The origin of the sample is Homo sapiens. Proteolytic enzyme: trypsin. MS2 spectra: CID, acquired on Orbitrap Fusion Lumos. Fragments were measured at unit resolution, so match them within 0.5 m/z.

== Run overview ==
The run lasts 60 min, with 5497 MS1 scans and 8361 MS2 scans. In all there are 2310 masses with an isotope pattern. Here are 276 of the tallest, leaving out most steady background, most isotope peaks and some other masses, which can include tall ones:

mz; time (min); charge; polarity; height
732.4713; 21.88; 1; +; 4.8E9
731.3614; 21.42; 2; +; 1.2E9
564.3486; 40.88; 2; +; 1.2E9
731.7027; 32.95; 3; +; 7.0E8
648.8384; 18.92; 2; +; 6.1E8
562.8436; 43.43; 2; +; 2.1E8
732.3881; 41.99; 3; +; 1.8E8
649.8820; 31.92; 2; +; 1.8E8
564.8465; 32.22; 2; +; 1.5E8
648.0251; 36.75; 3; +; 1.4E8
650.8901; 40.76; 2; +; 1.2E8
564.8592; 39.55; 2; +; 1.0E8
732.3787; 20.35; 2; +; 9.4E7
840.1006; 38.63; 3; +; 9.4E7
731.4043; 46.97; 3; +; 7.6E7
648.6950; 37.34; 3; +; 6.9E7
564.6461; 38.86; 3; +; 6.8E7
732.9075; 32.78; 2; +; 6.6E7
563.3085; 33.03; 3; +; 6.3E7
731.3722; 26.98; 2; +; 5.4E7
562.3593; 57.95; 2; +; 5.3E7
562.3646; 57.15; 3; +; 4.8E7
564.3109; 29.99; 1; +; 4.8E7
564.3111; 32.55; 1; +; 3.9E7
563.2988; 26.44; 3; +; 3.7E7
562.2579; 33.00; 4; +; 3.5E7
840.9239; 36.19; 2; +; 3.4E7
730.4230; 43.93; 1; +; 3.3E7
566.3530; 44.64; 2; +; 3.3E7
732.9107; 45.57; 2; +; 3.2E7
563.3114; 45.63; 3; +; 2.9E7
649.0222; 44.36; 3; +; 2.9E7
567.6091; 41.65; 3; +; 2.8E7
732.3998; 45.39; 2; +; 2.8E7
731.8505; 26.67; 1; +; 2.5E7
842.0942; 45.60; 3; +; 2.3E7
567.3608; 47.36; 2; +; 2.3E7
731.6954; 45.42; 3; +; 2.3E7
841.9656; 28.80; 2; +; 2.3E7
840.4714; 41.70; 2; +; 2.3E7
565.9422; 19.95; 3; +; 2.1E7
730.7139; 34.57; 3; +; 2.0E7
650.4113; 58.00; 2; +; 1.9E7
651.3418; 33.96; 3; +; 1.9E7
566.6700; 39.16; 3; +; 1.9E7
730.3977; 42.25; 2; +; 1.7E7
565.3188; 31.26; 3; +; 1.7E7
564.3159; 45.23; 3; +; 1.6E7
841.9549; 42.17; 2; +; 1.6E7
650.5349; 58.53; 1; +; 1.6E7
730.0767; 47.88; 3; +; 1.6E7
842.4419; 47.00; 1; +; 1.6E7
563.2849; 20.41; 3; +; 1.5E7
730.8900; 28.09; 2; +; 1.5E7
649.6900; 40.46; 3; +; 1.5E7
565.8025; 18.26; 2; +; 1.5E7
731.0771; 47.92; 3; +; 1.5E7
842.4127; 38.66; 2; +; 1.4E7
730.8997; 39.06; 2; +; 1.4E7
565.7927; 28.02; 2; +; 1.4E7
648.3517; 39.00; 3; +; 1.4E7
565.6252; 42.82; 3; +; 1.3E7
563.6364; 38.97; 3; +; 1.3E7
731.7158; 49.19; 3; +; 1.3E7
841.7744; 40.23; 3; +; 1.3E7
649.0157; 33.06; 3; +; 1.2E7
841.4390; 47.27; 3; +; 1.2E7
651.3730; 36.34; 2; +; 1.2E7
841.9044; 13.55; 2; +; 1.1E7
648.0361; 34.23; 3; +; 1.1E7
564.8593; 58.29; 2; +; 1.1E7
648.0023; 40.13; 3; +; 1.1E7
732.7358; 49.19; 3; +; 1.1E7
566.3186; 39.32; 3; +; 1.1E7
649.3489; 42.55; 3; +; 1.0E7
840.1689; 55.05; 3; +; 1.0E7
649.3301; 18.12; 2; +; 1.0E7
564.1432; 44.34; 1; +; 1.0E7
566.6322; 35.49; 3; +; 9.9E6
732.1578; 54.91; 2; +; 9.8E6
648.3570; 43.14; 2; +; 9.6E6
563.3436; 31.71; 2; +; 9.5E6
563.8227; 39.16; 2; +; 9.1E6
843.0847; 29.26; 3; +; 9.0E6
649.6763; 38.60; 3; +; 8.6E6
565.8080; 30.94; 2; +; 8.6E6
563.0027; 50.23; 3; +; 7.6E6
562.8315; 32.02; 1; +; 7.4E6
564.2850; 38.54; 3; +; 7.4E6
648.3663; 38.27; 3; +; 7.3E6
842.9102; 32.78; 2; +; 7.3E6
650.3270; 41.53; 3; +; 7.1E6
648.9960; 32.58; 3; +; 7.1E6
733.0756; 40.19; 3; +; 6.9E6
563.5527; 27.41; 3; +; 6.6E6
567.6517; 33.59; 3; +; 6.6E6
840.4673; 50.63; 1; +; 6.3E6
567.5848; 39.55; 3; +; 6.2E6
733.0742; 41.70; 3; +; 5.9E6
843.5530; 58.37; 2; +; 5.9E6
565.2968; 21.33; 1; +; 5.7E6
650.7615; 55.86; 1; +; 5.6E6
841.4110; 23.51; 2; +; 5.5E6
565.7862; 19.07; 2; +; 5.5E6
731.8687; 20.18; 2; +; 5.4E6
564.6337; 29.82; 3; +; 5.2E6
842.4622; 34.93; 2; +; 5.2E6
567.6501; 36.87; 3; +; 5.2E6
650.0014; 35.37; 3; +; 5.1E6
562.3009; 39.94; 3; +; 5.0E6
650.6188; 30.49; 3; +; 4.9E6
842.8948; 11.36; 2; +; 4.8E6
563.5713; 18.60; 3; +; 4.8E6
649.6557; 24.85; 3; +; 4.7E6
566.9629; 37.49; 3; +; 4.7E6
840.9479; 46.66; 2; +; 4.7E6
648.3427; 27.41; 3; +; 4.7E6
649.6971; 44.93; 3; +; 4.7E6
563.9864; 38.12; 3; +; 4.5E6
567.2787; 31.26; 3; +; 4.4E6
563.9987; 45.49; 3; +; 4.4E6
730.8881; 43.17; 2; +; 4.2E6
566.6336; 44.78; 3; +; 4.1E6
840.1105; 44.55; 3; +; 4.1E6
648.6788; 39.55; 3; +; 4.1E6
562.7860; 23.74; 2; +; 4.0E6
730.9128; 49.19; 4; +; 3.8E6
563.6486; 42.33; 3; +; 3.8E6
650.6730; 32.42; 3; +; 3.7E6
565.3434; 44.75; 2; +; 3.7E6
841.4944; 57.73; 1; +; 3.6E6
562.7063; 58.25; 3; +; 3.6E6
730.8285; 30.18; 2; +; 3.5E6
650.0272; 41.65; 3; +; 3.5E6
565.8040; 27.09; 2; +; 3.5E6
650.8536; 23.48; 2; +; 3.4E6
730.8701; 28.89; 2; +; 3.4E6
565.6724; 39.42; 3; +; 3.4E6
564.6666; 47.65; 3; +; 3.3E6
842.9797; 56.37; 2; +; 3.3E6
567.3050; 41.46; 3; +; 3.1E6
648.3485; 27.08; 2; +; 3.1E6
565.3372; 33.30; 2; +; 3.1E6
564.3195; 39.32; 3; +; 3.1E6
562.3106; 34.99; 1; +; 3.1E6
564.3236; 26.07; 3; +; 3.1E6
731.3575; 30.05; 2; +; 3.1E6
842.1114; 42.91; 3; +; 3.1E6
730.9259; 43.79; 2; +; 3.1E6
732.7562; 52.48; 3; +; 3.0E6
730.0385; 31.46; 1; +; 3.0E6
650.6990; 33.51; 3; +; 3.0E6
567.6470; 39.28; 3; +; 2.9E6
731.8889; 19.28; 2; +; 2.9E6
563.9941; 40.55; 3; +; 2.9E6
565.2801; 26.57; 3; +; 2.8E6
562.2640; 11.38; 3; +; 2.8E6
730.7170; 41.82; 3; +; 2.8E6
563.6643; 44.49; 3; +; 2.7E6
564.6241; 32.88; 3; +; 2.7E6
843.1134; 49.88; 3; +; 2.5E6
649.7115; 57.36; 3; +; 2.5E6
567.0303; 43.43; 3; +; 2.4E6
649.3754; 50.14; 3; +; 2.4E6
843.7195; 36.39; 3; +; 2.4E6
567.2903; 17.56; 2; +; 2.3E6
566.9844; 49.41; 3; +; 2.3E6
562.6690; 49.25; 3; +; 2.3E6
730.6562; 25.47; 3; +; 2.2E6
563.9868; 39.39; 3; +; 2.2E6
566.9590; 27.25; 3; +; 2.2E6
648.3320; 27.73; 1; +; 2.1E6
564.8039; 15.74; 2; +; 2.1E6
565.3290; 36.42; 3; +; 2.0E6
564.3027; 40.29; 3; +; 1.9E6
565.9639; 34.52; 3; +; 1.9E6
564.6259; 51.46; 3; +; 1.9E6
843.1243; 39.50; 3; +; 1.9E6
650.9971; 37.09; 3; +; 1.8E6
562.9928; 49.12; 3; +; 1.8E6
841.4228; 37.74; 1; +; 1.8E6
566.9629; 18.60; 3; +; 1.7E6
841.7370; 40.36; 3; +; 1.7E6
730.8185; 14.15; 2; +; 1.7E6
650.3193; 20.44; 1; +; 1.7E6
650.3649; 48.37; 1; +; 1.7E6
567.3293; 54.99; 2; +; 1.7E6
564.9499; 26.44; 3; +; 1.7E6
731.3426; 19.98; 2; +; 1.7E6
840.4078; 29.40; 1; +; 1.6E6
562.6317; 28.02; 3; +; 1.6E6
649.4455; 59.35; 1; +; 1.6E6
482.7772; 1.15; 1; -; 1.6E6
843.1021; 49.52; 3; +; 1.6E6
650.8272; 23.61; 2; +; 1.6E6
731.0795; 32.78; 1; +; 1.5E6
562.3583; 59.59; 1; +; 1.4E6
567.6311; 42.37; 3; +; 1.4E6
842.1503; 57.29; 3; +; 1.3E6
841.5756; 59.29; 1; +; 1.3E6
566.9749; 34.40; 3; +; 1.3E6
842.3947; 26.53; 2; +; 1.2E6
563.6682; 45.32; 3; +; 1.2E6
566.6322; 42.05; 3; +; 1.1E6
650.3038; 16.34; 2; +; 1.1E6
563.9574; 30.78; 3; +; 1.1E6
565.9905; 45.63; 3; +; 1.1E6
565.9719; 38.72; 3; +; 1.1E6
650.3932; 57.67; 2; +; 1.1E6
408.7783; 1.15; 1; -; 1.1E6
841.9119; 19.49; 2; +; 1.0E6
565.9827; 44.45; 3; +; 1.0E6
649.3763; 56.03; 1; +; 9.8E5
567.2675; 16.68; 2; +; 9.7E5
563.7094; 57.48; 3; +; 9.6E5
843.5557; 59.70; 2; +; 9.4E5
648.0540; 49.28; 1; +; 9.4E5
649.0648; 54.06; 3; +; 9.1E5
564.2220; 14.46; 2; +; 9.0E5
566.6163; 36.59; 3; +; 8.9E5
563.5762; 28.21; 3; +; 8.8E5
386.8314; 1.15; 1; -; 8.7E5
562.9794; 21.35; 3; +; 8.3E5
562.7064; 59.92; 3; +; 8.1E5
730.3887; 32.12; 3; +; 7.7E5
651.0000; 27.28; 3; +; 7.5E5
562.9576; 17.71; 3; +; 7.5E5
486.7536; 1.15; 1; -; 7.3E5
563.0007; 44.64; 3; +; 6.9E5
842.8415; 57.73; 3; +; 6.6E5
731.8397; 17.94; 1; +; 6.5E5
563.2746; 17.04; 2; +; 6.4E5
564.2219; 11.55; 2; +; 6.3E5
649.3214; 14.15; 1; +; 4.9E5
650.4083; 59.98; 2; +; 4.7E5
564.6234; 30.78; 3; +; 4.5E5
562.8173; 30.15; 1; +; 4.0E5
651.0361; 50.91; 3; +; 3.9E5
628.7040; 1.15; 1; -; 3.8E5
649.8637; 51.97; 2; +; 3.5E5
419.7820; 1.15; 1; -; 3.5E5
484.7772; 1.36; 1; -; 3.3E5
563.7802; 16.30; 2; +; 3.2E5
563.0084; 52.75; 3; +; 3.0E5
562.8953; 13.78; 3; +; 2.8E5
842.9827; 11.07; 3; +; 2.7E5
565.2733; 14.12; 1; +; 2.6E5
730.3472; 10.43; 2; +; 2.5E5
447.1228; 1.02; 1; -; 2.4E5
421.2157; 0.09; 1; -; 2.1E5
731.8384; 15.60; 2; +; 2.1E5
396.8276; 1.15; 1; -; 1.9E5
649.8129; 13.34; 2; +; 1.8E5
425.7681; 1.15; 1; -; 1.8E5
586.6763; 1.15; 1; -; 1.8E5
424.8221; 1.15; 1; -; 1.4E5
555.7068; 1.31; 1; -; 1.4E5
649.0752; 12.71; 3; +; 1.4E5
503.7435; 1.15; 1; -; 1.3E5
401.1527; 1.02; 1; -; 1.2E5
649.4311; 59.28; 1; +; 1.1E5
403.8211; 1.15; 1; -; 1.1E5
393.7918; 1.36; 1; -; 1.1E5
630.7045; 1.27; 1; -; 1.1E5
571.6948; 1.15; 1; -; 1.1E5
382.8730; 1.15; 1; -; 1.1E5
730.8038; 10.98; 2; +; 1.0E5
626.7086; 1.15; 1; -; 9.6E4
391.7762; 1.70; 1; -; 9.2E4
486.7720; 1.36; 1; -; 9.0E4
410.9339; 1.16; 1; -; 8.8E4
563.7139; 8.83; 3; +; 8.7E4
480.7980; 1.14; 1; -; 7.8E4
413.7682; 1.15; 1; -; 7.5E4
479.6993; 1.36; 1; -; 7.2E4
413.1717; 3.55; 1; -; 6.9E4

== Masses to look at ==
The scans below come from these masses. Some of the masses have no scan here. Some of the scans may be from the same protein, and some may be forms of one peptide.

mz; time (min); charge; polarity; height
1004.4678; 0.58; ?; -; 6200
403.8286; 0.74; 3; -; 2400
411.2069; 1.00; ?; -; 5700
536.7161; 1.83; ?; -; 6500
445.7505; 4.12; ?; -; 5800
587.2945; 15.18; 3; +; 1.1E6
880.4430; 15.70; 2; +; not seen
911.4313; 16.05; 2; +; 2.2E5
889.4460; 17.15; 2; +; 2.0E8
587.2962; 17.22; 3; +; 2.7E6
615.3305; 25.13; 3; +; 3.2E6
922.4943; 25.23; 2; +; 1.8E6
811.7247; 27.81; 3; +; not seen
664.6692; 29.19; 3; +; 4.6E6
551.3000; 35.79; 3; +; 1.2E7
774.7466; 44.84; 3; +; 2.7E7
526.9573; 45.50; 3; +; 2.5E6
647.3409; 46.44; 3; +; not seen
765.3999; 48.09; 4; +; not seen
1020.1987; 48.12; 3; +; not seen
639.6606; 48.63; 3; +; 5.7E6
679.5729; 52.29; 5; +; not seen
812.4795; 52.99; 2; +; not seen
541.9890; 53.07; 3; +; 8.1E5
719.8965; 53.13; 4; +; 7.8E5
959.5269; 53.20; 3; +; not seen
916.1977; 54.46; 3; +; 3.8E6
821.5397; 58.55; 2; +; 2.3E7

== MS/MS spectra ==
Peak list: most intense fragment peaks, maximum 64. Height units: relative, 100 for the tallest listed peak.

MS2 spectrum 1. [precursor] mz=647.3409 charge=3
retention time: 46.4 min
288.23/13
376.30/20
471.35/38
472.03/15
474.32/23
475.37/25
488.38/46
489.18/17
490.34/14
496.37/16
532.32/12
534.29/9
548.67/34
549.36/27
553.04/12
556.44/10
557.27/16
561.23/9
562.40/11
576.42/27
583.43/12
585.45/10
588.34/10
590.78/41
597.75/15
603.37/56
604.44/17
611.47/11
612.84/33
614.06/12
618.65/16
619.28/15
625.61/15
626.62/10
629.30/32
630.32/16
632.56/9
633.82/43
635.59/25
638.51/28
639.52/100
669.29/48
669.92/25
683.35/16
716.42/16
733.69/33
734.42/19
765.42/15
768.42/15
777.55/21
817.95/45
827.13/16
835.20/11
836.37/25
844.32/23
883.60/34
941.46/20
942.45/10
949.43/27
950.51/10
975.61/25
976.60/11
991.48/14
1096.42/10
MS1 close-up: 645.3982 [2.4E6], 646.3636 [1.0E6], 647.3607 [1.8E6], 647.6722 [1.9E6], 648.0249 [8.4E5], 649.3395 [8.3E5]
Ions assigned: [(288.23, "y2"), (474.32, "y4"), (603.37, "y5"), (716.42, "y6"), (991.48, "y8"), (496.37, "y8++"), (553.04, "y9++"), (588.34, "y10++"), (765.42, "b4"), (836.37, "b5"), (949.43, "b6"), (1096.42, "b7"), (548.67, "b7++"), (612.84, "b8++"), (669.29, "b9++"), (733.69, "b10++"), (777.55, "b11++"), (827.13, "b12++"), (883.60, "b13++"), (817.95, "b12-H2O++"), (604.44, "y5 isotope"), (950.51, "b6 isotope")]
Candidate: [TMT6plex]-QYEDALM[Oxidation]QLESVLR
How sure: high, 99%
Source protein: Cytochrome P450 20A1 (CYP20A1, Q6UW02)

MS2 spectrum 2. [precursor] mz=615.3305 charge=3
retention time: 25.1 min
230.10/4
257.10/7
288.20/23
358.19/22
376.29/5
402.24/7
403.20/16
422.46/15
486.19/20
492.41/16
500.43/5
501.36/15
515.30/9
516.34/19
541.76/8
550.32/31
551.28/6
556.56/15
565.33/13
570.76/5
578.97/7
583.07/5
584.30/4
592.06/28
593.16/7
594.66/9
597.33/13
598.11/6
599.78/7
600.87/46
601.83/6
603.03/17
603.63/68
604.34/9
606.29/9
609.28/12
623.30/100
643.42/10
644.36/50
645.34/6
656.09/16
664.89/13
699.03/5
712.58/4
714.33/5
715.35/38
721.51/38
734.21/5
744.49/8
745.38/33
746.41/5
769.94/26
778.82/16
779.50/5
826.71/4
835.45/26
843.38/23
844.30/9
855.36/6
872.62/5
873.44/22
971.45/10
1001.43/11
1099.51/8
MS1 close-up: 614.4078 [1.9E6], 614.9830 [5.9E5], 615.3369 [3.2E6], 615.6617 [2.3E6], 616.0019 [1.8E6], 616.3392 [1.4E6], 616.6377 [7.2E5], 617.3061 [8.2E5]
Ions assigned: [(288.20, "y2"), (403.20, "y3"), (516.34, "y4"), (745.38, "y6"), (873.44, "y7"), (1001.43, "y8"), (501.36, "y8++"), (565.33, "y9++"), (715.35, "b5"), (358.19, "b5++"), (843.38, "b6"), (971.45, "b7"), (486.19, "b7++"), (1099.51, "b8"), (550.32, "b8++"), (664.89, "b10++"), (721.51, "b11++"), (778.82, "b12++"), (835.45, "b13++"), (492.41, "y8-H2O++"), (769.94, "b12-H2O++"), (600.87, "y10++ or b9++"), (644.36, "y5 or b4"), (609.28, "prec-H2O+++"), (746.41, "y6 isotope"), (844.30, "b6 isotope")]
Candidate: [TMT6plex]-EDGLAQQQTQLN[Deamidated]LR
How sure: fairly high, 95%
Source protein: Fatty acid synthase (FASN, P49327)

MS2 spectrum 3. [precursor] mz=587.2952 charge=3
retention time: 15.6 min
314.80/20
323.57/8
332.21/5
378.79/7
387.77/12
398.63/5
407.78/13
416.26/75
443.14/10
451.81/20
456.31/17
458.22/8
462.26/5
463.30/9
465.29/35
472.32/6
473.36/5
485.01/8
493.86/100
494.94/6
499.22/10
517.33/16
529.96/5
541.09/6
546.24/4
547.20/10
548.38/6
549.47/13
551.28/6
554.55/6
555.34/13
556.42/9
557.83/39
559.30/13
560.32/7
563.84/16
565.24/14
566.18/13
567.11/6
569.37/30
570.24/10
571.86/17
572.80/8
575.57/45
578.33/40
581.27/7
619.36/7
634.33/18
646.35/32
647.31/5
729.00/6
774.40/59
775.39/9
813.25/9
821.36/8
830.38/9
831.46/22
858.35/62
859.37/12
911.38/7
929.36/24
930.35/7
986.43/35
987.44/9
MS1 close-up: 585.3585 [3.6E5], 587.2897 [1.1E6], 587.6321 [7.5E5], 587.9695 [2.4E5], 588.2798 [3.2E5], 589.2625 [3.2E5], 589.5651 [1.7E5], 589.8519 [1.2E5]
Ions assigned: [(547.20, "y4"), (634.33, "y5"), (858.35, "y7"), (929.36, "y8"), (465.29, "y8++"), (986.43, "y9"), (493.86, "y9++"), (557.83, "y10++"), (416.26, "b2"), (517.33, "b3"), (646.35, "b4"), (774.40, "b5"), (831.46, "b6"), (451.81, "b7++"), (563.84, "b9++"), (729.00, "b12++"), (911.38, "y8-H2O"), (456.31, "y8-H2O++"), (647.31, "b4 isotope"), (775.39, "b5 isotope"), (859.37, "y7 isotope"), (930.35, "y8 isotope"), (987.44, "y9 isotope")]
Candidate: [TMT6plex]-SVTEQGAE[Dehydrated]LSNEER
How sure: fairly high, 85%
Source protein: 14-3-3 protein zeta/delta (YWHAZ, P63104)

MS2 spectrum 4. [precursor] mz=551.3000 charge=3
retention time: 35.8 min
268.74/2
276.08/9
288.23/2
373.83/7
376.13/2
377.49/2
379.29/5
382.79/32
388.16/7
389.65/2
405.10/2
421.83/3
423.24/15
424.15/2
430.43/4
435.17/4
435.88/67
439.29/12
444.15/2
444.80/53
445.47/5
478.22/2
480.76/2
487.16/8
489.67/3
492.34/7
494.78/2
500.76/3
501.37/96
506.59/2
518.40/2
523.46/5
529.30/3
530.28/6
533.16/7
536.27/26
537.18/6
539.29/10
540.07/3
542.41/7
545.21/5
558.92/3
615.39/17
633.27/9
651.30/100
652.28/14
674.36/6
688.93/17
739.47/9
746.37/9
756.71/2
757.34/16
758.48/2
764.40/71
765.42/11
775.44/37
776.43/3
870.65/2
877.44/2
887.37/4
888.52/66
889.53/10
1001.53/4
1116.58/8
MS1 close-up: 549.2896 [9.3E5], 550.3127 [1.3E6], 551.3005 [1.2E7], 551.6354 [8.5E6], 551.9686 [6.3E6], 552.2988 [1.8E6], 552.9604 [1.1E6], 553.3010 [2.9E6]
Ions assigned: [(276.08, "y2"), (423.24, "y3"), (536.27, "y4"), (651.30, "y5"), (764.40, "y6"), (382.79, "y6++"), (877.44, "y7"), (439.29, "y7++"), (489.67, "y8++"), (674.36, "b4"), (775.44, "b5"), (888.52, "b6"), (444.80, "b6++"), (1001.53, "b7"), (501.37, "b7++"), (1116.58, "b8"), (558.92, "b8++"), (615.39, "b9++"), (688.93, "b10++"), (739.47, "b11++"), (405.10, "y3-H2O"), (633.27, "y5-H2O"), (746.37, "y6-H2O"), (480.76, "y8-H2O++"), (757.34, "b5-H2O"), (435.88, "b6-H2O++"), (492.34, "b7-H2O++"), (424.15, "y3 isotope"), (537.18, "y4 isotope"), (652.28, "y5 isotope"), (758.48, "b5-H2O isotope"), (765.42, "y6 isotope"), (776.43, "b5 isotope"), (889.53, "b6 isotope")]
Candidate: [TMT6plex]-LSDETLIDIM[Oxidation]TR
How sure: high, 99%
Source protein: Hexokinase-1 (HK1, P19367)

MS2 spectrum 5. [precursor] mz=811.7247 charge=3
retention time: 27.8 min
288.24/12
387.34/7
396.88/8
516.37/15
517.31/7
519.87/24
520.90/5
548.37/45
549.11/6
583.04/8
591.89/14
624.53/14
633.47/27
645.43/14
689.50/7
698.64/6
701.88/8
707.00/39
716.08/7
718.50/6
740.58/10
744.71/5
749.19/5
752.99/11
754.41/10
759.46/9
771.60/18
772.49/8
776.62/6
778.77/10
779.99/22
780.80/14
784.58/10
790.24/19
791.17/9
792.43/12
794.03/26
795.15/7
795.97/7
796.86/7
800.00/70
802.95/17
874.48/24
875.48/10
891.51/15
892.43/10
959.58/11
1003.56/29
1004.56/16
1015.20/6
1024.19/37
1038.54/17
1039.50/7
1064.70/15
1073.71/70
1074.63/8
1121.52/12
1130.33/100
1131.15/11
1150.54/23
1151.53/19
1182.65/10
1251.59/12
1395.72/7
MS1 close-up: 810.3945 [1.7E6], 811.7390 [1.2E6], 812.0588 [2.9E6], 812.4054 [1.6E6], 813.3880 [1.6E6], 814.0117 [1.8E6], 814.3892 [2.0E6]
Ions assigned: [(288.24, "y2"), (387.34, "y3"), (516.37, "y4"), (759.46, "y6"), (874.48, "y7"), (1003.56, "y8"), (1150.54, "y9"), (1251.59, "y10"), (1395.72, "y12"), (698.64, "y12++"), (645.43, "b4"), (792.43, "b5"), (396.88, "b5++"), (891.51, "b6"), (1038.54, "b7"), (548.37, "b8++"), (1182.65, "b9"), (591.89, "b9++"), (716.08, "b11++"), (959.58, "b15++"), (1024.19, "b16++"), (1073.71, "b17++"), (1130.33, "b18++"), (689.50, "y12-H2O++"), (583.04, "b9-H2O++"), (633.47, "b10-H2O++"), (707.00, "b11-H2O++"), (1015.20, "b16-H2O++"), (1064.70, "b17-H2O++"), (771.60, "b12-H2O++ or y13++"), (875.48, "y7 isotope"), (892.43, "b6 isotope"), (1004.56, "y8 isotope"), (1039.50, "b7 isotope"), (1151.53, "y9 isotope")]
Candidate: [TMT6plex]-SVTQM[Oxidation]VM[Oxidation]GSTFEDDQEVIR
How sure: high, 99%
Source protein: Cytochrome P450 20A1 (CYP20A1, Q6UW02)

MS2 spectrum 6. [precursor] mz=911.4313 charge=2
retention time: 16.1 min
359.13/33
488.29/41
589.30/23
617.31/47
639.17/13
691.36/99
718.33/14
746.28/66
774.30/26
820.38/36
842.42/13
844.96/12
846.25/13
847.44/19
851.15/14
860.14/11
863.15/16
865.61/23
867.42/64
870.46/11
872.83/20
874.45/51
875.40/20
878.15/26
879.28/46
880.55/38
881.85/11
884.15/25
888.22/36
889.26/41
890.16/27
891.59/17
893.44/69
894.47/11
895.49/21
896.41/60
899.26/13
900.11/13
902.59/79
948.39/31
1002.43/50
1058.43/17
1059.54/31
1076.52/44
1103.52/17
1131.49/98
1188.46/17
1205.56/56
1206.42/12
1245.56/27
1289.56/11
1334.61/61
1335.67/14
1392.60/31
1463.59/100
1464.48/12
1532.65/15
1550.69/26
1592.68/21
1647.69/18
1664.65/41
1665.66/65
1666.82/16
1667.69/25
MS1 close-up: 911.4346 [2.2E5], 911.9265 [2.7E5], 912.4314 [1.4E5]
Ions assigned: [(691.36, "y7"), (820.38, "y8"), (948.39, "y9"), (1076.52, "y10"), (1205.56, "y11"), (1334.61, "y12"), (1463.59, "y13"), (488.29, "b2"), (617.31, "b3"), (746.28, "b4"), (874.45, "b5"), (1002.43, "b6"), (1131.49, "b7"), (1188.46, "b8"), (1245.56, "b9"), (1392.60, "b10"), (1550.69, "b12"), (1647.69, "b13"), (1058.43, "y10-H2O"), (1532.65, "b12-H2O"), (589.30, "a3"), (718.33, "a4"), (1103.52, "a7"), (359.13, "y3 or b1"), (902.59, "prec-H2O++"), (875.40, "b5 isotope"), (1206.42, "y11 isotope"), (1335.67, "y12 isotope"), (1464.48, "y13 isotope")]
Candidate: [TMT6plex]-EEEEQQEGGFASPR
How sure: high, 99%
Source protein: E3 ubiquitin-protein ligase UHRF1 (UHRF1, Q96T88)

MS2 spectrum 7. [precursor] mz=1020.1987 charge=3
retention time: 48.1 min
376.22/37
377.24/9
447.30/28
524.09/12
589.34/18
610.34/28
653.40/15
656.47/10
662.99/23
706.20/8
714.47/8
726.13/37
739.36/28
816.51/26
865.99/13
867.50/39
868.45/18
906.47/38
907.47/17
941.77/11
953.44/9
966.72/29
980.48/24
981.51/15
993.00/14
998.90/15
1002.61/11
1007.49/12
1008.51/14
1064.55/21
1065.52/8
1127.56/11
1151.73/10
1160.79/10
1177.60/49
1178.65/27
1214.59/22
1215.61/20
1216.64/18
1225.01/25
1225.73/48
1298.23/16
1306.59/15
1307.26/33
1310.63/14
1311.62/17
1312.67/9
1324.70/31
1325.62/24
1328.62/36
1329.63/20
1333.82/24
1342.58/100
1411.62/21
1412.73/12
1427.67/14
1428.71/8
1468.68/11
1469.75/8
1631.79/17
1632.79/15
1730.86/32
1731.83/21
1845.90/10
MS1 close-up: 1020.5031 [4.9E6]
Ions assigned: [(376.22, "y1"), (447.30, "y2"), (610.34, "y3"), (739.36, "y4"), (867.50, "y5"), (980.48, "y6"), (1127.56, "y7"), (1214.59, "y8"), (1328.62, "y9"), (1427.67, "y10"), (714.47, "y10++"), (941.77, "y14++"), (653.40, "b3"), (906.47, "b6"), (1007.49, "b7"), (1064.55, "b8"), (1177.60, "b9"), (589.34, "b9++"), (1324.70, "b10"), (662.99, "b10++"), (1411.62, "b11"), (706.20, "b11++"), (1468.68, "b12"), (1631.79, "b13"), (816.51, "b13++"), (1730.86, "b14"), (865.99, "b14++"), (966.72, "b16++"), (1160.79, "b19++"), (1225.01, "b20++"), (1342.58, "b22++"), (1310.63, "y9-H2O"), (1311.62, "y9-NH3"), (726.13, "b12-H2O++"), (1151.73, "b19-H2O++"), (1306.59, "b21++ or b10-H2O"), (868.45, "y5 isotope"), (907.47, "b6 isotope"), (981.51, "y6 isotope"), (1065.52, "b8 isotope"), (1178.65, "b9 isotope"), (1215.61, "y8 isotope"), (1312.67, "y9-NH3 isotope"), (1325.62, "b10 isotope"), (1329.63, "y9 isotope"), (1412.73, "b11 isotope"), (1428.71, "y10 isotope"), (1469.75, "b12 isotope"), (1632.79, "b13 isotope"), (1731.83, "b14 isotope")]
Candidate: [TMT6plex]-FFEGPVTGIFSGYVNSM[Oxidation]LQEYAK[TMT6plex]
How sure: high, 99%
Source protein: Exportin-2 (CSE1L, P55060)

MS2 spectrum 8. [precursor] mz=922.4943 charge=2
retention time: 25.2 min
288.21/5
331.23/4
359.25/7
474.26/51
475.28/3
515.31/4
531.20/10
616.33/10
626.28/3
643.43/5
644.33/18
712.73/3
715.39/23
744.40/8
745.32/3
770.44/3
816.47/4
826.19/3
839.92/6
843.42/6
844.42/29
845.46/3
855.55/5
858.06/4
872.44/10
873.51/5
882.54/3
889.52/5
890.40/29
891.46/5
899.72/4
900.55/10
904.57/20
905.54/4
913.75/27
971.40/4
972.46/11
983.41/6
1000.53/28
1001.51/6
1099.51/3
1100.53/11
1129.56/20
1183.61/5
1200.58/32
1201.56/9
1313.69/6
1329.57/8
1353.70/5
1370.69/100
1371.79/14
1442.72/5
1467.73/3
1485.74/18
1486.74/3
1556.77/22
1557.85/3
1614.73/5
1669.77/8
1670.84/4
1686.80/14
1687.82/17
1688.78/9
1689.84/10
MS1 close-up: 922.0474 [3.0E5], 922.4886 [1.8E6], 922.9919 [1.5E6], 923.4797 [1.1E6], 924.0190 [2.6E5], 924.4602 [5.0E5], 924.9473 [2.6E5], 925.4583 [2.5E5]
Ions assigned: [(288.21, "y2"), (515.31, "y4"), (643.43, "y5"), (744.40, "y6"), (872.44, "y7"), (1000.53, "y8"), (1129.56, "y9"), (1200.58, "y10"), (1313.69, "y11"), (1370.69, "y12"), (1485.74, "y13"), (359.25, "b1"), (474.26, "b2"), (531.20, "b3"), (644.33, "b4"), (715.39, "b5"), (844.42, "b6"), (972.46, "b7"), (1100.53, "b8"), (1329.57, "b10"), (1442.72, "b11"), (1556.77, "b12"), (1669.77, "b13"), (855.55, "y7-NH3"), (983.41, "y8-NH3"), (1353.70, "y12-NH3"), (1467.73, "y13-H2O"), (626.28, "b4-H2O"), (331.23, "a1"), (616.33, "a4"), (816.47, "a6"), (913.75, "prec-H2O++"), (475.28, "b2 isotope"), (745.32, "y6 isotope"), (845.46, "b6 isotope"), (873.51, "y7 isotope"), (1001.51, "y8 isotope"), (1371.79, "y12 isotope"), (1486.74, "y13 isotope"), (1557.85, "b12 isotope"), (1670.84, "b13 isotope")]
Candidate: [TMT6plex]-EDGLAQ[Deamidated]QQTQLNLR
How sure: medium, 70%
Could also be: [TMT6plex]-EDGLAQQ[Deamidated]QTQLNLR, very low, 20%; [TMT6plex]-EDGLAQQQ[Deamidated]TQLNLR, very low, 5%
The site of the modification is ambiguous.
Source protein: Fatty acid synthase (FASN, P49327)

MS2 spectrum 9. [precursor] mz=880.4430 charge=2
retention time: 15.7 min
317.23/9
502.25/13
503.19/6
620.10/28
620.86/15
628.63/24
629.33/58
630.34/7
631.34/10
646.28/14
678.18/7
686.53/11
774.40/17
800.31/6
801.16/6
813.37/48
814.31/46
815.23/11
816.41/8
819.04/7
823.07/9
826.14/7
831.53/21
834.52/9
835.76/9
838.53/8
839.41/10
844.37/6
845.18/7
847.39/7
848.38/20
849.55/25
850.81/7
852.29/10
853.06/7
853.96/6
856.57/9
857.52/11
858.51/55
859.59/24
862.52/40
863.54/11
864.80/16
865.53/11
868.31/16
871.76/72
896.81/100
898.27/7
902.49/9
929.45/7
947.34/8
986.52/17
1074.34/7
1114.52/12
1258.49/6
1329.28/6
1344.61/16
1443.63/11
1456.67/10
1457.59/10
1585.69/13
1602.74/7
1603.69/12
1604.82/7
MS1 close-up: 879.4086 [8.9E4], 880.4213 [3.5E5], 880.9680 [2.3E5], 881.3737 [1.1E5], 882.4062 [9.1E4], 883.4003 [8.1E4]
Ions assigned: [(858.51, "y7"), (929.45, "y8"), (986.52, "y9"), (1114.52, "y10"), (1344.61, "y12"), (1443.63, "y13"), (317.23, "b1"), (646.28, "b4"), (774.40, "b5"), (831.53, "b6"), (902.49, "b7"), (1456.67, "b12"), (1585.69, "b13"), (813.37, "b6-H2O"), (871.76, "prec-H2O++"), (859.59, "y7 isotope"), (1457.59, "b12 isotope")]
Candidate: [TMT6plex]-SVTEQGAELS[Dehydrated]NEER
How sure: very low, 30%
Could also be: [TMT6plex]-SVTEQGAELSNE[Dehydrated]ER, very low, 25%; [TMT6plex]-SVTEQGAE[Dehydrated]LSNEER, very low, 20%; [TMT6plex]-SVTEQGAELSNEE[Dehydrated]R, very low, 10%
The site of the modification is ambiguous.
Source protein: 14-3-3 protein zeta/delta (YWHAZ, P63104)

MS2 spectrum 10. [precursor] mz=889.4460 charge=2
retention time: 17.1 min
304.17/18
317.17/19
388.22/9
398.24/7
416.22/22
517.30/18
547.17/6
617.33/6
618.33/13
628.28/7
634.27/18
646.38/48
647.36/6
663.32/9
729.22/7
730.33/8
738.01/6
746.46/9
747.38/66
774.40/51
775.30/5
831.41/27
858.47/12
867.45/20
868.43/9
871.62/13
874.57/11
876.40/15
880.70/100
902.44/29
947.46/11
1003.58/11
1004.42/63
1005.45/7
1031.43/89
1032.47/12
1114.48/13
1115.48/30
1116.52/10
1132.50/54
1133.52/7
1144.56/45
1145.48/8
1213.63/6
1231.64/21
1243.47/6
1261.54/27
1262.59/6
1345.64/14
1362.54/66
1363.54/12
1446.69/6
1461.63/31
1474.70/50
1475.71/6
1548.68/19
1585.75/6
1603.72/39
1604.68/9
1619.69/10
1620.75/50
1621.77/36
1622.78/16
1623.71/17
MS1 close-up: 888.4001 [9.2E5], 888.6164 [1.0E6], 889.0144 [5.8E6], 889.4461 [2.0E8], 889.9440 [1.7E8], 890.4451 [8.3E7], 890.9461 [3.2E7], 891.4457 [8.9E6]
Against scan 3, the neutral mass is about 18.01 Da heavier. The peaks in common include scan 3's b2, b3, b4, b5, b6, y4 and y5. Shifted by that mass: that scan's y7 to 876.40, y8 to 947.46, y9 to 1004.42.
Ions assigned: [(304.17, "y2"), (547.17, "y4"), (634.27, "y5"), (747.38, "y6"), (876.40, "y7"), (947.46, "y8"), (1004.42, "y9"), (1132.50, "y10"), (1261.54, "y11"), (1362.54, "y12"), (1461.63, "y13"), (317.17, "b1"), (416.22, "b2"), (517.30, "b3"), (646.38, "b4"), (774.40, "b5"), (831.41, "b6"), (902.44, "b7"), (1031.43, "b8"), (1144.56, "b9"), (1231.64, "b10"), (1345.64, "b11"), (1474.70, "b12"), (1603.72, "b13"), (617.33, "y5-NH3"), (729.22, "y6-H2O"), (730.33, "y6-NH3"), (1114.48, "y10-H2O"), (1115.48, "y10-NH3"), (1243.47, "y11-H2O"), (398.24, "b2-H2O"), (628.28, "b4-H2O"), (1213.63, "b10-H2O"), (1585.75, "b13-H2O"), (388.22, "a2"), (618.33, "a4"), (746.46, "a5"), (1446.69, "a12"), (880.70, "prec-H2O++"), (647.36, "b4 isotope"), (775.30, "b5 isotope"), (1005.45, "y9 isotope"), (1032.47, "b8 isotope"), (1116.52, "y10-NH3 isotope"), (1133.52, "y10 isotope"), (1145.48, "b9 isotope"), (1262.59, "y11 isotope"), (1363.54, "y12 isotope"), (1475.71, "b12 isotope"), (1604.68, "b13 isotope")]
Candidate: [TMT6plex]-SVTEQGAELSNEER
How sure: high, 99%
Source protein: 14-3-3 protein zeta/delta (YWHAZ, P63104)

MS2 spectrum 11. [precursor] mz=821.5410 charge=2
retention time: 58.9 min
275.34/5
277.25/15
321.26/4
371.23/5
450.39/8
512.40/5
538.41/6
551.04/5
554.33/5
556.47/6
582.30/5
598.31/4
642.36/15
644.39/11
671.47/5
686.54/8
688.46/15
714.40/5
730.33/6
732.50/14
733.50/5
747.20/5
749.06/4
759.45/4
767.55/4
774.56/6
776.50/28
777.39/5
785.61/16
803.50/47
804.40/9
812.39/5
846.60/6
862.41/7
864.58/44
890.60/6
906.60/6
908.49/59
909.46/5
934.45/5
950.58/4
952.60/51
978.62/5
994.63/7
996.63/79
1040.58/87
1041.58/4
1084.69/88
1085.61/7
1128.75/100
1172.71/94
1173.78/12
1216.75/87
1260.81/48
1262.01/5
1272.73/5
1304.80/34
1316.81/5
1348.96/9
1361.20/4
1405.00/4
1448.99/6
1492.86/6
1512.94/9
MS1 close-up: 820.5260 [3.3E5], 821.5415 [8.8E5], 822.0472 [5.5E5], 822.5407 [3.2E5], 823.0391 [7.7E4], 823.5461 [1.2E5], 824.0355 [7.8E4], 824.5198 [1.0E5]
Ions assigned: no assignments
Candidate: unknown

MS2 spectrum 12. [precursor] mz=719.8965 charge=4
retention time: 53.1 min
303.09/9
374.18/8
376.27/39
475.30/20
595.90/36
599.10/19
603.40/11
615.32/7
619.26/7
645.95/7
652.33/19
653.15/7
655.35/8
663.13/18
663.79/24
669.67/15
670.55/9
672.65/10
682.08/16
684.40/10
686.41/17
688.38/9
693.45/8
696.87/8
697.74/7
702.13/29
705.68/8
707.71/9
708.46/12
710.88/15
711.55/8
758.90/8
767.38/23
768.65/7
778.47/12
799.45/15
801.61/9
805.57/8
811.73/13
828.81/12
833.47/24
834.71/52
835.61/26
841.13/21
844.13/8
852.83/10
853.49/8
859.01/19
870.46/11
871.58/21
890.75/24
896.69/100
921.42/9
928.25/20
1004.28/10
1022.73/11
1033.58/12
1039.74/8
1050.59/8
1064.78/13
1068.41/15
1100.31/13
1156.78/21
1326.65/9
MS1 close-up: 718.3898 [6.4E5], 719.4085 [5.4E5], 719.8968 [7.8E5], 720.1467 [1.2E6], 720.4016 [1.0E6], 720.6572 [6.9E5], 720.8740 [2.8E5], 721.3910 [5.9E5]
Ions assigned: [(376.27, "y1"), (475.30, "y2"), (603.40, "y3"), (833.47, "y5"), (595.90, "y6++"), (841.13, "y10++"), (615.32, "y11+++"), (1004.28, "y12++"), (1039.74, "y13++"), (811.73, "y16+++"), (859.01, "y18+++"), (896.69, "y19+++"), (303.09, "b2"), (374.18, "b3"), (686.41, "b6"), (799.45, "b7"), (870.46, "b8"), (1033.58, "b9"), (599.10, "b10++"), (672.65, "b11++"), (844.13, "b14++"), (1022.73, "b15++"), (853.49, "b8-NH3"), (778.47, "b13-H2O++")]
Candidate: [Acetyl]-M[Oxidation]IAAQLLAYYFTELK[TMT6plex]DDQVK[TMT6plex]
How sure: high, 99%
Source protein: Hexokinase-1 (HK1, P19367)

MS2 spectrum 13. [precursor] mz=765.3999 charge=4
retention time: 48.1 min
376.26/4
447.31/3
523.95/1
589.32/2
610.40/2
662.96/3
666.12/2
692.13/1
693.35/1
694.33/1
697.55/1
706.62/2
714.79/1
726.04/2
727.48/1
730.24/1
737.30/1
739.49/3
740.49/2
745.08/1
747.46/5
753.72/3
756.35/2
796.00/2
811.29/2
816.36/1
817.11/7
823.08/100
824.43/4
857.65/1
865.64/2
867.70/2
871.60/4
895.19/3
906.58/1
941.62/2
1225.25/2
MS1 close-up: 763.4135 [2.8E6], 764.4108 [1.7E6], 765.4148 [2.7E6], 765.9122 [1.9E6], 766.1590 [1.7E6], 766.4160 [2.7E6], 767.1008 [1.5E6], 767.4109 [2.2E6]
The same neutral mass as scan 7, in a different charge state and at about the same time. Recurring here: that scan's b10++, b11++, y1, y2, y3, y4 and y14++.
Ions assigned: [(376.26, "y1"), (447.31, "y2"), (610.40, "y3"), (739.49, "y4"), (796.00, "y11++"), (824.43, "y12++"), (941.62, "y14++"), (662.96, "b10++"), (706.62, "b11++"), (740.49, "y4 isotope")]
Candidate: [TMT6plex]-FFEGPVTGIFSGYVNSM[Oxidation]LQEYAK[TMT6plex]
How sure: fairly high, 90%
Source protein: Exportin-2 (CSE1L, P55060)

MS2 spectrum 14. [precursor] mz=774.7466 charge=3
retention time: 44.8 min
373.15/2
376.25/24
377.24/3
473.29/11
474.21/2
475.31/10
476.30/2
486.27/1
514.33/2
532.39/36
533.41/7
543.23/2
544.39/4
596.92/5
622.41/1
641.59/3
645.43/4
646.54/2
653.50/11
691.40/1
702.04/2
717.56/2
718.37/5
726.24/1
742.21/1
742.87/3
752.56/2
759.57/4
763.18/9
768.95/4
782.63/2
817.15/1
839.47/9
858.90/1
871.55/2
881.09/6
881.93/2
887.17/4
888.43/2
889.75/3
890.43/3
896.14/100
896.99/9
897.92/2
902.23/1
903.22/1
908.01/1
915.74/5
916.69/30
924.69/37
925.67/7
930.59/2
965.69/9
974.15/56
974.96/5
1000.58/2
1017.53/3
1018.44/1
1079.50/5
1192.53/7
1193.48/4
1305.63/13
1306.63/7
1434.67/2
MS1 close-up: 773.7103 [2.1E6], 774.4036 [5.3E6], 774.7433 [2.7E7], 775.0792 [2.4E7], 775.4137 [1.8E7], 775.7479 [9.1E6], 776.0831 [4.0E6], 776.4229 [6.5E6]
Ions assigned: [(376.25, "y1"), (475.31, "y2"), (532.39, "y3"), (645.43, "y4"), (759.57, "y5"), (888.43, "y6"), (1017.53, "y7"), (1079.50, "b7"), (1192.53, "b8"), (596.92, "b8++"), (1305.63, "b9"), (653.50, "b9++"), (1434.67, "b10"), (839.47, "b12++"), (896.14, "b13++"), (924.69, "b14++"), (974.15, "b15++"), (514.33, "y3-H2O"), (377.24, "y1 isotope"), (476.30, "y2 isotope"), (533.41, "y3 isotope"), (646.54, "y4 isotope"), (1018.44, "y7 isotope"), (1193.48, "b8 isotope"), (1306.63, "b9 isotope")]
Candidate: [TMT6plex]-LEDDDFDLIEENLGVK[TMT6plex]
How sure: high, 99%
Source protein: Transcription elongation factor SPT6 (SUPT6H, Q7KZ85)

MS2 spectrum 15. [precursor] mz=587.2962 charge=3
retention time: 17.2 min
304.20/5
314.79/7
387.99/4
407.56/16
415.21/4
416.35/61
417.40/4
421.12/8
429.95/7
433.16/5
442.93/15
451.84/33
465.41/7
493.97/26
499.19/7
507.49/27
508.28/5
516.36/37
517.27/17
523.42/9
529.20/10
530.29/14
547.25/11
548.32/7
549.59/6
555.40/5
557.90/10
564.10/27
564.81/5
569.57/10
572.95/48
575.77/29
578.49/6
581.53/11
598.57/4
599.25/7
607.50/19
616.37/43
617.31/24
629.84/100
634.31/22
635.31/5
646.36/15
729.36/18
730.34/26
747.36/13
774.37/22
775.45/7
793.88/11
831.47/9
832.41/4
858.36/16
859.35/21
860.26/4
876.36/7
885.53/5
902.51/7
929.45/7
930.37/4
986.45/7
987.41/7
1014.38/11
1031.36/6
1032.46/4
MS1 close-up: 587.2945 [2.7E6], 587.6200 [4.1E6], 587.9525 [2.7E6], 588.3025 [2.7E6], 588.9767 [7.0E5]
The same precursor as scan 3, but 2 min later. A modification may sit on another residue here, which would move the fragments between the two sites. The peaks in common include scan 3's b7++, y4, y7, y8, y8++, y9, y9++ and y10++.
Ions assigned: [(304.20, "y2"), (433.16, "y3"), (547.25, "y4"), (616.37, "y5"), (729.36, "y6"), (858.36, "y7"), (429.95, "y7++"), (929.45, "y8"), (465.41, "y8++"), (986.45, "y9"), (493.97, "y9++"), (557.90, "y10++"), (416.35, "b2"), (646.36, "b4"), (774.37, "b5"), (831.47, "b6"), (902.51, "b7"), (451.84, "b7++"), (516.36, "b8++"), (572.95, "b9++"), (607.50, "b10++"), (793.88, "b13++"), (415.21, "y3-H2O"), (529.20, "y4-H2O"), (530.29, "y4-NH3"), (599.25, "y5-NH3"), (442.93, "b7-H2O++"), (507.49, "b8-H2O++"), (581.53, "prec-H2O+++"), (417.40, "b2 isotope"), (775.45, "b5 isotope"), (832.41, "b6 isotope"), (930.37, "y8 isotope")]
Candidate: [TMT6plex]-SVTEQGAELS[Dehydrated]NEER
How sure: medium, 75%
Could also be: [TMT6plex]-SVTEQGAE[Dehydrated]LSNEER, very low, 15%
The site of the modification is ambiguous.
Source protein: 14-3-3 protein zeta/delta (YWHAZ, P63104)

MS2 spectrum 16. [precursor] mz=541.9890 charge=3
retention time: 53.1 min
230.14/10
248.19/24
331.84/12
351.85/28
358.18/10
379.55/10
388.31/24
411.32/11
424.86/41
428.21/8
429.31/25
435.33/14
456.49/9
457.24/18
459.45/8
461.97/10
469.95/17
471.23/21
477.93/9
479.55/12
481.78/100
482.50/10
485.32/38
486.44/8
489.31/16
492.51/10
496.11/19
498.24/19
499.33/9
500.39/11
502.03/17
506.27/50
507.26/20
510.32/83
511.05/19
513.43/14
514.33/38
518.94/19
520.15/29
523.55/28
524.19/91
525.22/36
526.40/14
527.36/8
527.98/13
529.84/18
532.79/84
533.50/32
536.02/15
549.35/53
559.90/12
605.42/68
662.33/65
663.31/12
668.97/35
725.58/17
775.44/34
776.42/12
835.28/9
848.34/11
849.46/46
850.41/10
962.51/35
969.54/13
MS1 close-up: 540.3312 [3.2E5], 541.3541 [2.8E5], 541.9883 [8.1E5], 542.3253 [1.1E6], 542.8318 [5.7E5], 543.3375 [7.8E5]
Ions assigned: [(435.33, "y3"), (549.35, "y4"), (662.33, "y5"), (331.84, "y5++"), (775.44, "y6"), (388.31, "y6++"), (461.97, "y7++"), (510.32, "y8++"), (559.90, "y9++"), (506.27, "b2"), (605.42, "b3"), (849.46, "b5"), (962.51, "b6"), (481.78, "b6++"), (668.97, "b9++"), (725.58, "b10++"), (536.02, "prec-H2O+++"), (507.26, "b2 isotope"), (663.31, "y5 isotope"), (776.42, "y6 isotope"), (850.41, "b5 isotope")]
Candidate: [TMT6plex]-EFVPFLLNFLR
How sure: high, 99%
Source protein: Codanin-1 (CDAN1, Q8IWY9)

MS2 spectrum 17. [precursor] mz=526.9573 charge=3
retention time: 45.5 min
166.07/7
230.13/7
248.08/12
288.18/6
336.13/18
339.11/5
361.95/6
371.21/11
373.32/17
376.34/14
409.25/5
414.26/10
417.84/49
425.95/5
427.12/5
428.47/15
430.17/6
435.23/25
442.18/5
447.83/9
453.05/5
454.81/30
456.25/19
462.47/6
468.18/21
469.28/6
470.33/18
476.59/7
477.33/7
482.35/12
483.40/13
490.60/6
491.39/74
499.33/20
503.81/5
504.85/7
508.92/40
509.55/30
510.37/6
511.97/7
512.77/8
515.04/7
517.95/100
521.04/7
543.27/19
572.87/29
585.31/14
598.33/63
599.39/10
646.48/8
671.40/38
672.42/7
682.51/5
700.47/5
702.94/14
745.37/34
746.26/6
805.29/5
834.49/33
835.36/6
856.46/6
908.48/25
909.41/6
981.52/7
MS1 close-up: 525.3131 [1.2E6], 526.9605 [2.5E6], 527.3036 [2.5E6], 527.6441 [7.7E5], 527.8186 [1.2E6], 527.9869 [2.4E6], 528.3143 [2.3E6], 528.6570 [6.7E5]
Ions assigned: [(288.18, "y2"), (435.23, "y3"), (598.33, "y4"), (745.37, "y5"), (373.32, "y5++"), (908.48, "y6"), (454.81, "y6++"), (430.17, "b2"), (543.27, "b3"), (671.40, "b4"), (834.49, "b5"), (417.84, "b5++"), (981.52, "b6"), (491.39, "b6++"), (572.87, "b7++"), (646.48, "b8++"), (702.94, "b9++"), (482.35, "b6-H2O++"), (599.39, "y4 isotope"), (672.42, "b4 isotope"), (746.26, "y5 isotope"), (835.36, "b5 isotope"), (909.41, "y6 isotope")]
Candidate: [TMT6plex]-EALQYFYFLR
How sure: high, 99%
Source protein: Nuclear pore complex protein Nup93 (NUP93, Q8N1F7)

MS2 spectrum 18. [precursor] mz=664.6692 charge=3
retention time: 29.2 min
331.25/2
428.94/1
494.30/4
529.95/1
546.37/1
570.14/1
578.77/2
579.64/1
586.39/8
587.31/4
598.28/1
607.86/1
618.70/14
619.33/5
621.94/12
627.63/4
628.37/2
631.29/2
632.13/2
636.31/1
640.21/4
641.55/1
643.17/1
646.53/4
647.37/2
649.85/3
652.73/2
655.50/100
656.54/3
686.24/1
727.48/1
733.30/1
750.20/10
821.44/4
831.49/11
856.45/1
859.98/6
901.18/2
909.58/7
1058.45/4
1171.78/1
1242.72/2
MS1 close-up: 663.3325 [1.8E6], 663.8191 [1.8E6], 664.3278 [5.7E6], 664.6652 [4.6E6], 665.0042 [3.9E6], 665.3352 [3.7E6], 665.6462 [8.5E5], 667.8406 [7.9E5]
Ions assigned: [(331.25, "y3"), (494.30, "y4"), (821.44, "y7"), (856.45, "b6"), (1058.45, "b8"), (586.39, "b9++"), (621.94, "b10++"), (831.49, "b13++"), (859.98, "b14++"), (909.58, "b15++"), (750.20, "b12++ or y6")]
Candidate: [TMT6plex]-VD[Dehydrated]ATEESDLAQQYGVR
How sure: very low, 15%
Could also be: [TMT6plex]-VDAT[Dehydrated]EESDLAQQYGVR, very low, 10%
The site of the modification is ambiguous.
Source protein: Protein disulfide-isomerase (P4HB, P07237), if the peptide is right

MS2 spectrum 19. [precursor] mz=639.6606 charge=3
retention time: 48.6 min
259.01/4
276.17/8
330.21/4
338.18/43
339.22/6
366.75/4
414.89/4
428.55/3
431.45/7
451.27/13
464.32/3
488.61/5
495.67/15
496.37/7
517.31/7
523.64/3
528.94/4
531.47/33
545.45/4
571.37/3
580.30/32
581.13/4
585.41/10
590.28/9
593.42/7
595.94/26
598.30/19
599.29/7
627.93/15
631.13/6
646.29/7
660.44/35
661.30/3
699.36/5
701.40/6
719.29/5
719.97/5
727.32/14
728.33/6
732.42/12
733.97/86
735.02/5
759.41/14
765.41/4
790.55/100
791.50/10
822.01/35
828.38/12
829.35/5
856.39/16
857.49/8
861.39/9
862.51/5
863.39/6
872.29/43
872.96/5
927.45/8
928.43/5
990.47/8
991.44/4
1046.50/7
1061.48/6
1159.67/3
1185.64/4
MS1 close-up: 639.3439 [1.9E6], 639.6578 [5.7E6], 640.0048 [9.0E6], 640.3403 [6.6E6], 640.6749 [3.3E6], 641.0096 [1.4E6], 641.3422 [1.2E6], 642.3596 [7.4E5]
Ions assigned: [(338.18, "y2"), (451.27, "y3"), (598.30, "y4"), (727.32, "y5"), (856.39, "y6"), (927.45, "y7"), (464.32, "y7++"), (528.94, "y8++"), (1185.64, "y9"), (593.42, "y9++"), (585.41, "b3"), (732.42, "b4"), (861.39, "b5"), (990.47, "b6"), (495.67, "b6++"), (1061.48, "b7"), (531.47, "b7++"), (595.94, "b8++"), (660.44, "b9++"), (733.97, "b10++"), (790.55, "b11++"), (872.29, "b12++"), (580.30, "y4-H2O"), (330.21, "a1"), (581.13, "y4-H2O isotope"), (599.29, "y4 isotope"), (728.33, "y5 isotope"), (857.49, "y6 isotope"), (862.51, "b5 isotope"), (928.43, "y7 isotope"), (991.44, "b6 isotope")]
Candidate: [TMT6plex]-QNLFQ[Deamidated]EAEEFLYR
How sure: high, 99%
Source protein: Proteasome activator complex subunit 2 (PSME2, Q9UL46)

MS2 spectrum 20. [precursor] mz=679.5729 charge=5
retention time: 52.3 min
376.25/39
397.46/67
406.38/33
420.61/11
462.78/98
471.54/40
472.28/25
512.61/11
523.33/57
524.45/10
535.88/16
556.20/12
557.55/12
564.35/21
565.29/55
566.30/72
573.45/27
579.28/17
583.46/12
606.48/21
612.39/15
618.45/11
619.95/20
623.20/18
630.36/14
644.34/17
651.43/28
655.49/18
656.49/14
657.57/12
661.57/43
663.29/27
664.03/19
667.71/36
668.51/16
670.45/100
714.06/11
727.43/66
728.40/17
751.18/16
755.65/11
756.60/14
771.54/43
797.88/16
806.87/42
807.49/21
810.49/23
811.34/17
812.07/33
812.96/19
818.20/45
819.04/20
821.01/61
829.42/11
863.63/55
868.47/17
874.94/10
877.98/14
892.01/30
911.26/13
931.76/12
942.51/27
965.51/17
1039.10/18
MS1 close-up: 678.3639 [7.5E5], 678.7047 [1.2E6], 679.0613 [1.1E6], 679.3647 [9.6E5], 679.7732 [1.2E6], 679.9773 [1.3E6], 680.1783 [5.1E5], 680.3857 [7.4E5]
Ions assigned: [(376.25, "y1"), (523.33, "y2"), (670.45, "y3"), (727.43, "y4"), (619.95, "y9++"), (771.54, "y12++"), (829.42, "b7"), (942.51, "b8"), (821.01, "b16++"), (812.07, "b16-H2O++"), (524.45, "y2 isotope")]
Candidate: [TMT6plex]-TGPAATTLPDGAAAESLVESSEVAVIGFFK[TMT6plex]
How sure: fairly high, 90%
Source protein: Protein disulfide-isomerase (P4HB, P07237)

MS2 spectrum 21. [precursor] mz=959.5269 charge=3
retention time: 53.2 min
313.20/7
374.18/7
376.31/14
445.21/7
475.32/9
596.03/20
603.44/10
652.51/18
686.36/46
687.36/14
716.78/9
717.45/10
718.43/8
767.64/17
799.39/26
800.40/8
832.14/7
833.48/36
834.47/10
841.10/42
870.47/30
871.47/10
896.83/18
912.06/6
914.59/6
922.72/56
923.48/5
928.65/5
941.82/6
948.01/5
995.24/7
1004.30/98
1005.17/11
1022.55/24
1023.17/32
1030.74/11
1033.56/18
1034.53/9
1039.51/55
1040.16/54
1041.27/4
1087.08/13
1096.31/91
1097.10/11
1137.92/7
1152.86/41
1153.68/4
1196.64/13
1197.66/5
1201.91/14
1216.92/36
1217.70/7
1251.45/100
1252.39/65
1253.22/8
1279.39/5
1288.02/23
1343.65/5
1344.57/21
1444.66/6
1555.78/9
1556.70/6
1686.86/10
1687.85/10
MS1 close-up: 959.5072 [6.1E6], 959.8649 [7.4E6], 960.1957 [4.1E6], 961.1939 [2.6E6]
The same neutral mass as scan 12, at another charge and at about the same time. The peaks in common include scan 12's y2, y3, y5, y6++, y10++, y12++, y13++ and y19+++.
Ions assigned: [(376.31, "y1"), (475.32, "y2"), (603.44, "y3"), (833.48, "y5"), (596.03, "y6++"), (652.51, "y7++"), (767.64, "y9++"), (841.10, "y10++"), (922.72, "y11++"), (1004.30, "y12++"), (1039.51, "y13++"), (1096.31, "y14++"), (1152.86, "y15++"), (1216.92, "y16++"), (1288.02, "y18++"), (1344.57, "y19++"), (896.83, "y19+++"), (374.18, "b3"), (445.21, "b4"), (686.36, "b6"), (799.39, "b7"), (870.47, "b8"), (1033.56, "b9"), (1196.64, "b10"), (1343.65, "b11"), (1444.66, "b12"), (1686.86, "b14"), (1022.55, "b15++"), (1137.92, "b17++"), (1201.91, "b18++"), (1251.45, "b19++"), (832.14, "y10-H2O++"), (995.24, "y12-H2O++"), (1030.74, "y13-H2O++"), (1087.08, "y14-H2O++"), (1555.78, "b13-H2O"), (687.36, "b6 isotope"), (800.40, "b7 isotope"), (834.47, "y5 isotope"), (871.47, "b8 isotope"), (1034.53, "b9 isotope"), (1197.66, "b10 isotope"), (1687.85, "b14 isotope")]
Candidate: [Acetyl]-M[Oxidation]IAAQLLAYYFTELK[TMT6plex]DDQVK[TMT6plex]
How sure: high, 99%
Source protein: Hexokinase-1 (HK1, P19367)

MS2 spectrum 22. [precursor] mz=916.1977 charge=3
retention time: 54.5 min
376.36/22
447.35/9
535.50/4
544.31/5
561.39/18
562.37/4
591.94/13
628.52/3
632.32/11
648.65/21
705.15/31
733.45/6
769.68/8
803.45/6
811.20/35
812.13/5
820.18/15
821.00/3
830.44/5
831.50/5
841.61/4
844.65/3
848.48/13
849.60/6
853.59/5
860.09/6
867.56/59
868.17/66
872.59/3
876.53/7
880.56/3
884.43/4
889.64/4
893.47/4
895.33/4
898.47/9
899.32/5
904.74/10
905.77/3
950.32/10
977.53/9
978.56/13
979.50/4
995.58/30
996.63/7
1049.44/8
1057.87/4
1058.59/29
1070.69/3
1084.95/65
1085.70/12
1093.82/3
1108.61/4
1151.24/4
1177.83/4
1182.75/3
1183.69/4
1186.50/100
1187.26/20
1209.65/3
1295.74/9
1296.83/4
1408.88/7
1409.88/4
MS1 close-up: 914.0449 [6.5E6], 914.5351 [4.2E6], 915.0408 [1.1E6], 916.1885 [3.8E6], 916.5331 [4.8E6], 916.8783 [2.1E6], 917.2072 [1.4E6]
Ions assigned: [(376.36, "y1"), (447.35, "y2"), (561.39, "y3"), (632.32, "y4"), (733.45, "y5"), (848.48, "y6"), (995.58, "y7"), (1108.61, "y8"), (1209.65, "y9"), (628.52, "b4"), (841.61, "b7"), (1182.75, "b10"), (591.94, "b10++"), (1295.74, "b11"), (648.65, "b11++"), (1408.88, "b12"), (705.15, "b12++"), (769.68, "b13++"), (820.18, "b14++"), (876.53, "b15++"), (950.32, "b16++"), (1058.59, "b18++"), (1093.82, "b19++"), (1186.50, "b21++"), (831.50, "y6-NH3"), (977.53, "y7-H2O"), (978.56, "y7-NH3"), (811.20, "b14-H2O++"), (867.56, "b15-H2O++"), (1084.95, "b19-H2O++"), (562.37, "y3 isotope"), (849.60, "y6 isotope"), (979.50, "y7-NH3 isotope"), (996.63, "y7 isotope"), (1296.83, "b11 isotope"), (1409.88, "b12 isotope")]
Candidate: [TMT6plex]-GLLDGGVDILLIETIFDTANAK[TMT6plex]
How sure: high, 99%
Source protein: Methionine synthase (MTR, Q99707)

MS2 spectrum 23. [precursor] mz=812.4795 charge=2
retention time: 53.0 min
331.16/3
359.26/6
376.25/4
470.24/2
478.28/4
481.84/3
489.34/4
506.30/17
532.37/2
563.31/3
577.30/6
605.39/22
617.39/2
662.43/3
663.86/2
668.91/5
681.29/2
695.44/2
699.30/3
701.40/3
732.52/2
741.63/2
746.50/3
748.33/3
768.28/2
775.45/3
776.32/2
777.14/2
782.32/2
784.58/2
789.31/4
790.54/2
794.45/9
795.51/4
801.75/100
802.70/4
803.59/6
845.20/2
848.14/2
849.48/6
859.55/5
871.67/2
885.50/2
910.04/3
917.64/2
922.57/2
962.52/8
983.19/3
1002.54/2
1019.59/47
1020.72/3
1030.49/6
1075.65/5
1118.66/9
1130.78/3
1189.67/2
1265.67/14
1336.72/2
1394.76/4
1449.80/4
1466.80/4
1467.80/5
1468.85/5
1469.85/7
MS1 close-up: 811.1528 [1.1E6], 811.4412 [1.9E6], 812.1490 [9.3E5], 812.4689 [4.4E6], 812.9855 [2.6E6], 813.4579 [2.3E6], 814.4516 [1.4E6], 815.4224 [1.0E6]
The same neutral mass as scan 16, in a different charge state and at about the same time. The peaks in common include scan 16's b2, b3, b5, b6, y5 and y6.
Ions assigned: [(662.43, "y5"), (775.45, "y6"), (1019.59, "y8"), (1118.66, "y9"), (1265.67, "y10"), (359.26, "b1"), (506.30, "b2"), (605.39, "b3"), (849.48, "b5"), (962.52, "b6"), (1075.65, "b7"), (1189.67, "b8"), (1336.72, "b9"), (1449.80, "b10"), (331.16, "a1"), (478.28, "a2"), (577.30, "a3"), (803.59, "prec-H2O++"), (776.32, "y6 isotope"), (1020.72, "y8 isotope")]
Candidate: [TMT6plex]-EFVPFLLNFLR
How sure: high, 99%
Source protein: Codanin-1 (CDAN1, Q8IWY9)

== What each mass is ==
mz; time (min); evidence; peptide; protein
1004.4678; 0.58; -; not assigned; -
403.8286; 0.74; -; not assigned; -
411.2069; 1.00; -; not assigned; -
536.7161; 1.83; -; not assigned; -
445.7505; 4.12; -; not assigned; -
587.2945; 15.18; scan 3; [TMT6plex]-SVTEQGAE[Dehydrated]LSNEER; YWHAZ
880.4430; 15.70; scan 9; [TMT6plex]-SVTEQGAELS[Dehydrated]NEER (site uncertain); YWHAZ
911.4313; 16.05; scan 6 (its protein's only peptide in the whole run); [TMT6plex]-EEEEQQEGGFASPR; UHRF1 (rests on one peptide)
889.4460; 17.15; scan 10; [TMT6plex]-SVTEQGAELSNEER; YWHAZ
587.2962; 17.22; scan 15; [TMT6plex]-SVTEQGAELS[Dehydrated]NEER (site uncertain); YWHAZ
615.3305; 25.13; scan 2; [TMT6plex]-EDGLAQQQTQLN[Deamidated]LR; FASN
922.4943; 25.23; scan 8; [TMT6plex]-EDGLAQ[Deamidated]QQTQLNLR (site uncertain); FASN
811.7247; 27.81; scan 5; [TMT6plex]-SVTQM[Oxidation]VM[Oxidation]GSTFEDDQEVIR; CYP20A1
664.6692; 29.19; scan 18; [TMT6plex]-VD[Dehydrated]ATEESDLAQQYGVR (only a guess); P4HB, if the peptide is right
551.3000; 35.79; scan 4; [TMT6plex]-LSDETLIDIM[Oxidation]TR; HK1
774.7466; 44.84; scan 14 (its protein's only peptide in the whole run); [TMT6plex]-LEDDDFDLIEENLGVK[TMT6plex]; SUPT6H (rests on one peptide)
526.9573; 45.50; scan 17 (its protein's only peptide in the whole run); [TMT6plex]-EALQYFYFLR; NUP93 (rests on one peptide)
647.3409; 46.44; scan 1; [TMT6plex]-QYEDALM[Oxidation]QLESVLR; CYP20A1
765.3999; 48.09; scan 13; [TMT6plex]-FFEGPVTGIFSGYVNSM[Oxidation]LQEYAK[TMT6plex]; CSE1L
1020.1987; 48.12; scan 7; [TMT6plex]-FFEGPVTGIFSGYVNSM[Oxidation]LQEYAK[TMT6plex]; CSE1L
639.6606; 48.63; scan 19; [TMT6plex]-QNLFQ[Deamidated]EAEEFLYR; PSME2
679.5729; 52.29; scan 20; [TMT6plex]-TGPAATTLPDGAAAESLVESSEVAVIGFFK[TMT6plex]; P4HB
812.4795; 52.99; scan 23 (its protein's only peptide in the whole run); [TMT6plex]-EFVPFLLNFLR; CDAN1 (rests on one peptide)
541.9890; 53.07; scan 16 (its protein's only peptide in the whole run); [TMT6plex]-EFVPFLLNFLR; CDAN1 (rests on one peptide)
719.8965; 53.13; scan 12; [Acetyl]-M[Oxidation]IAAQLLAYYFTELK[TMT6plex]DDQVK[TMT6plex]; HK1
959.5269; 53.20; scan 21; [Acetyl]-M[Oxidation]IAAQLLAYYFTELK[TMT6plex]DDQVK[TMT6plex]; HK1
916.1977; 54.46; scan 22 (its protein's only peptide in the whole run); [TMT6plex]-GLLDGGVDILLIETIFDTANAK[TMT6plex]; MTR (rests on one peptide)
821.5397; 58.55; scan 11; not assigned; -

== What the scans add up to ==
- Scans 1 and 5: 2 peptides of Cytochrome P450 20A1 (CYP20A1, Q6UW02). These scans cover residues 175-193 and 223-236 of its 462 residues.
- Scans 4, 12 and 21: 2 peptides of Hexokinase-1 (HK1, P19367). These scans cover residues 1-20 and 31-42 of its 917 residues.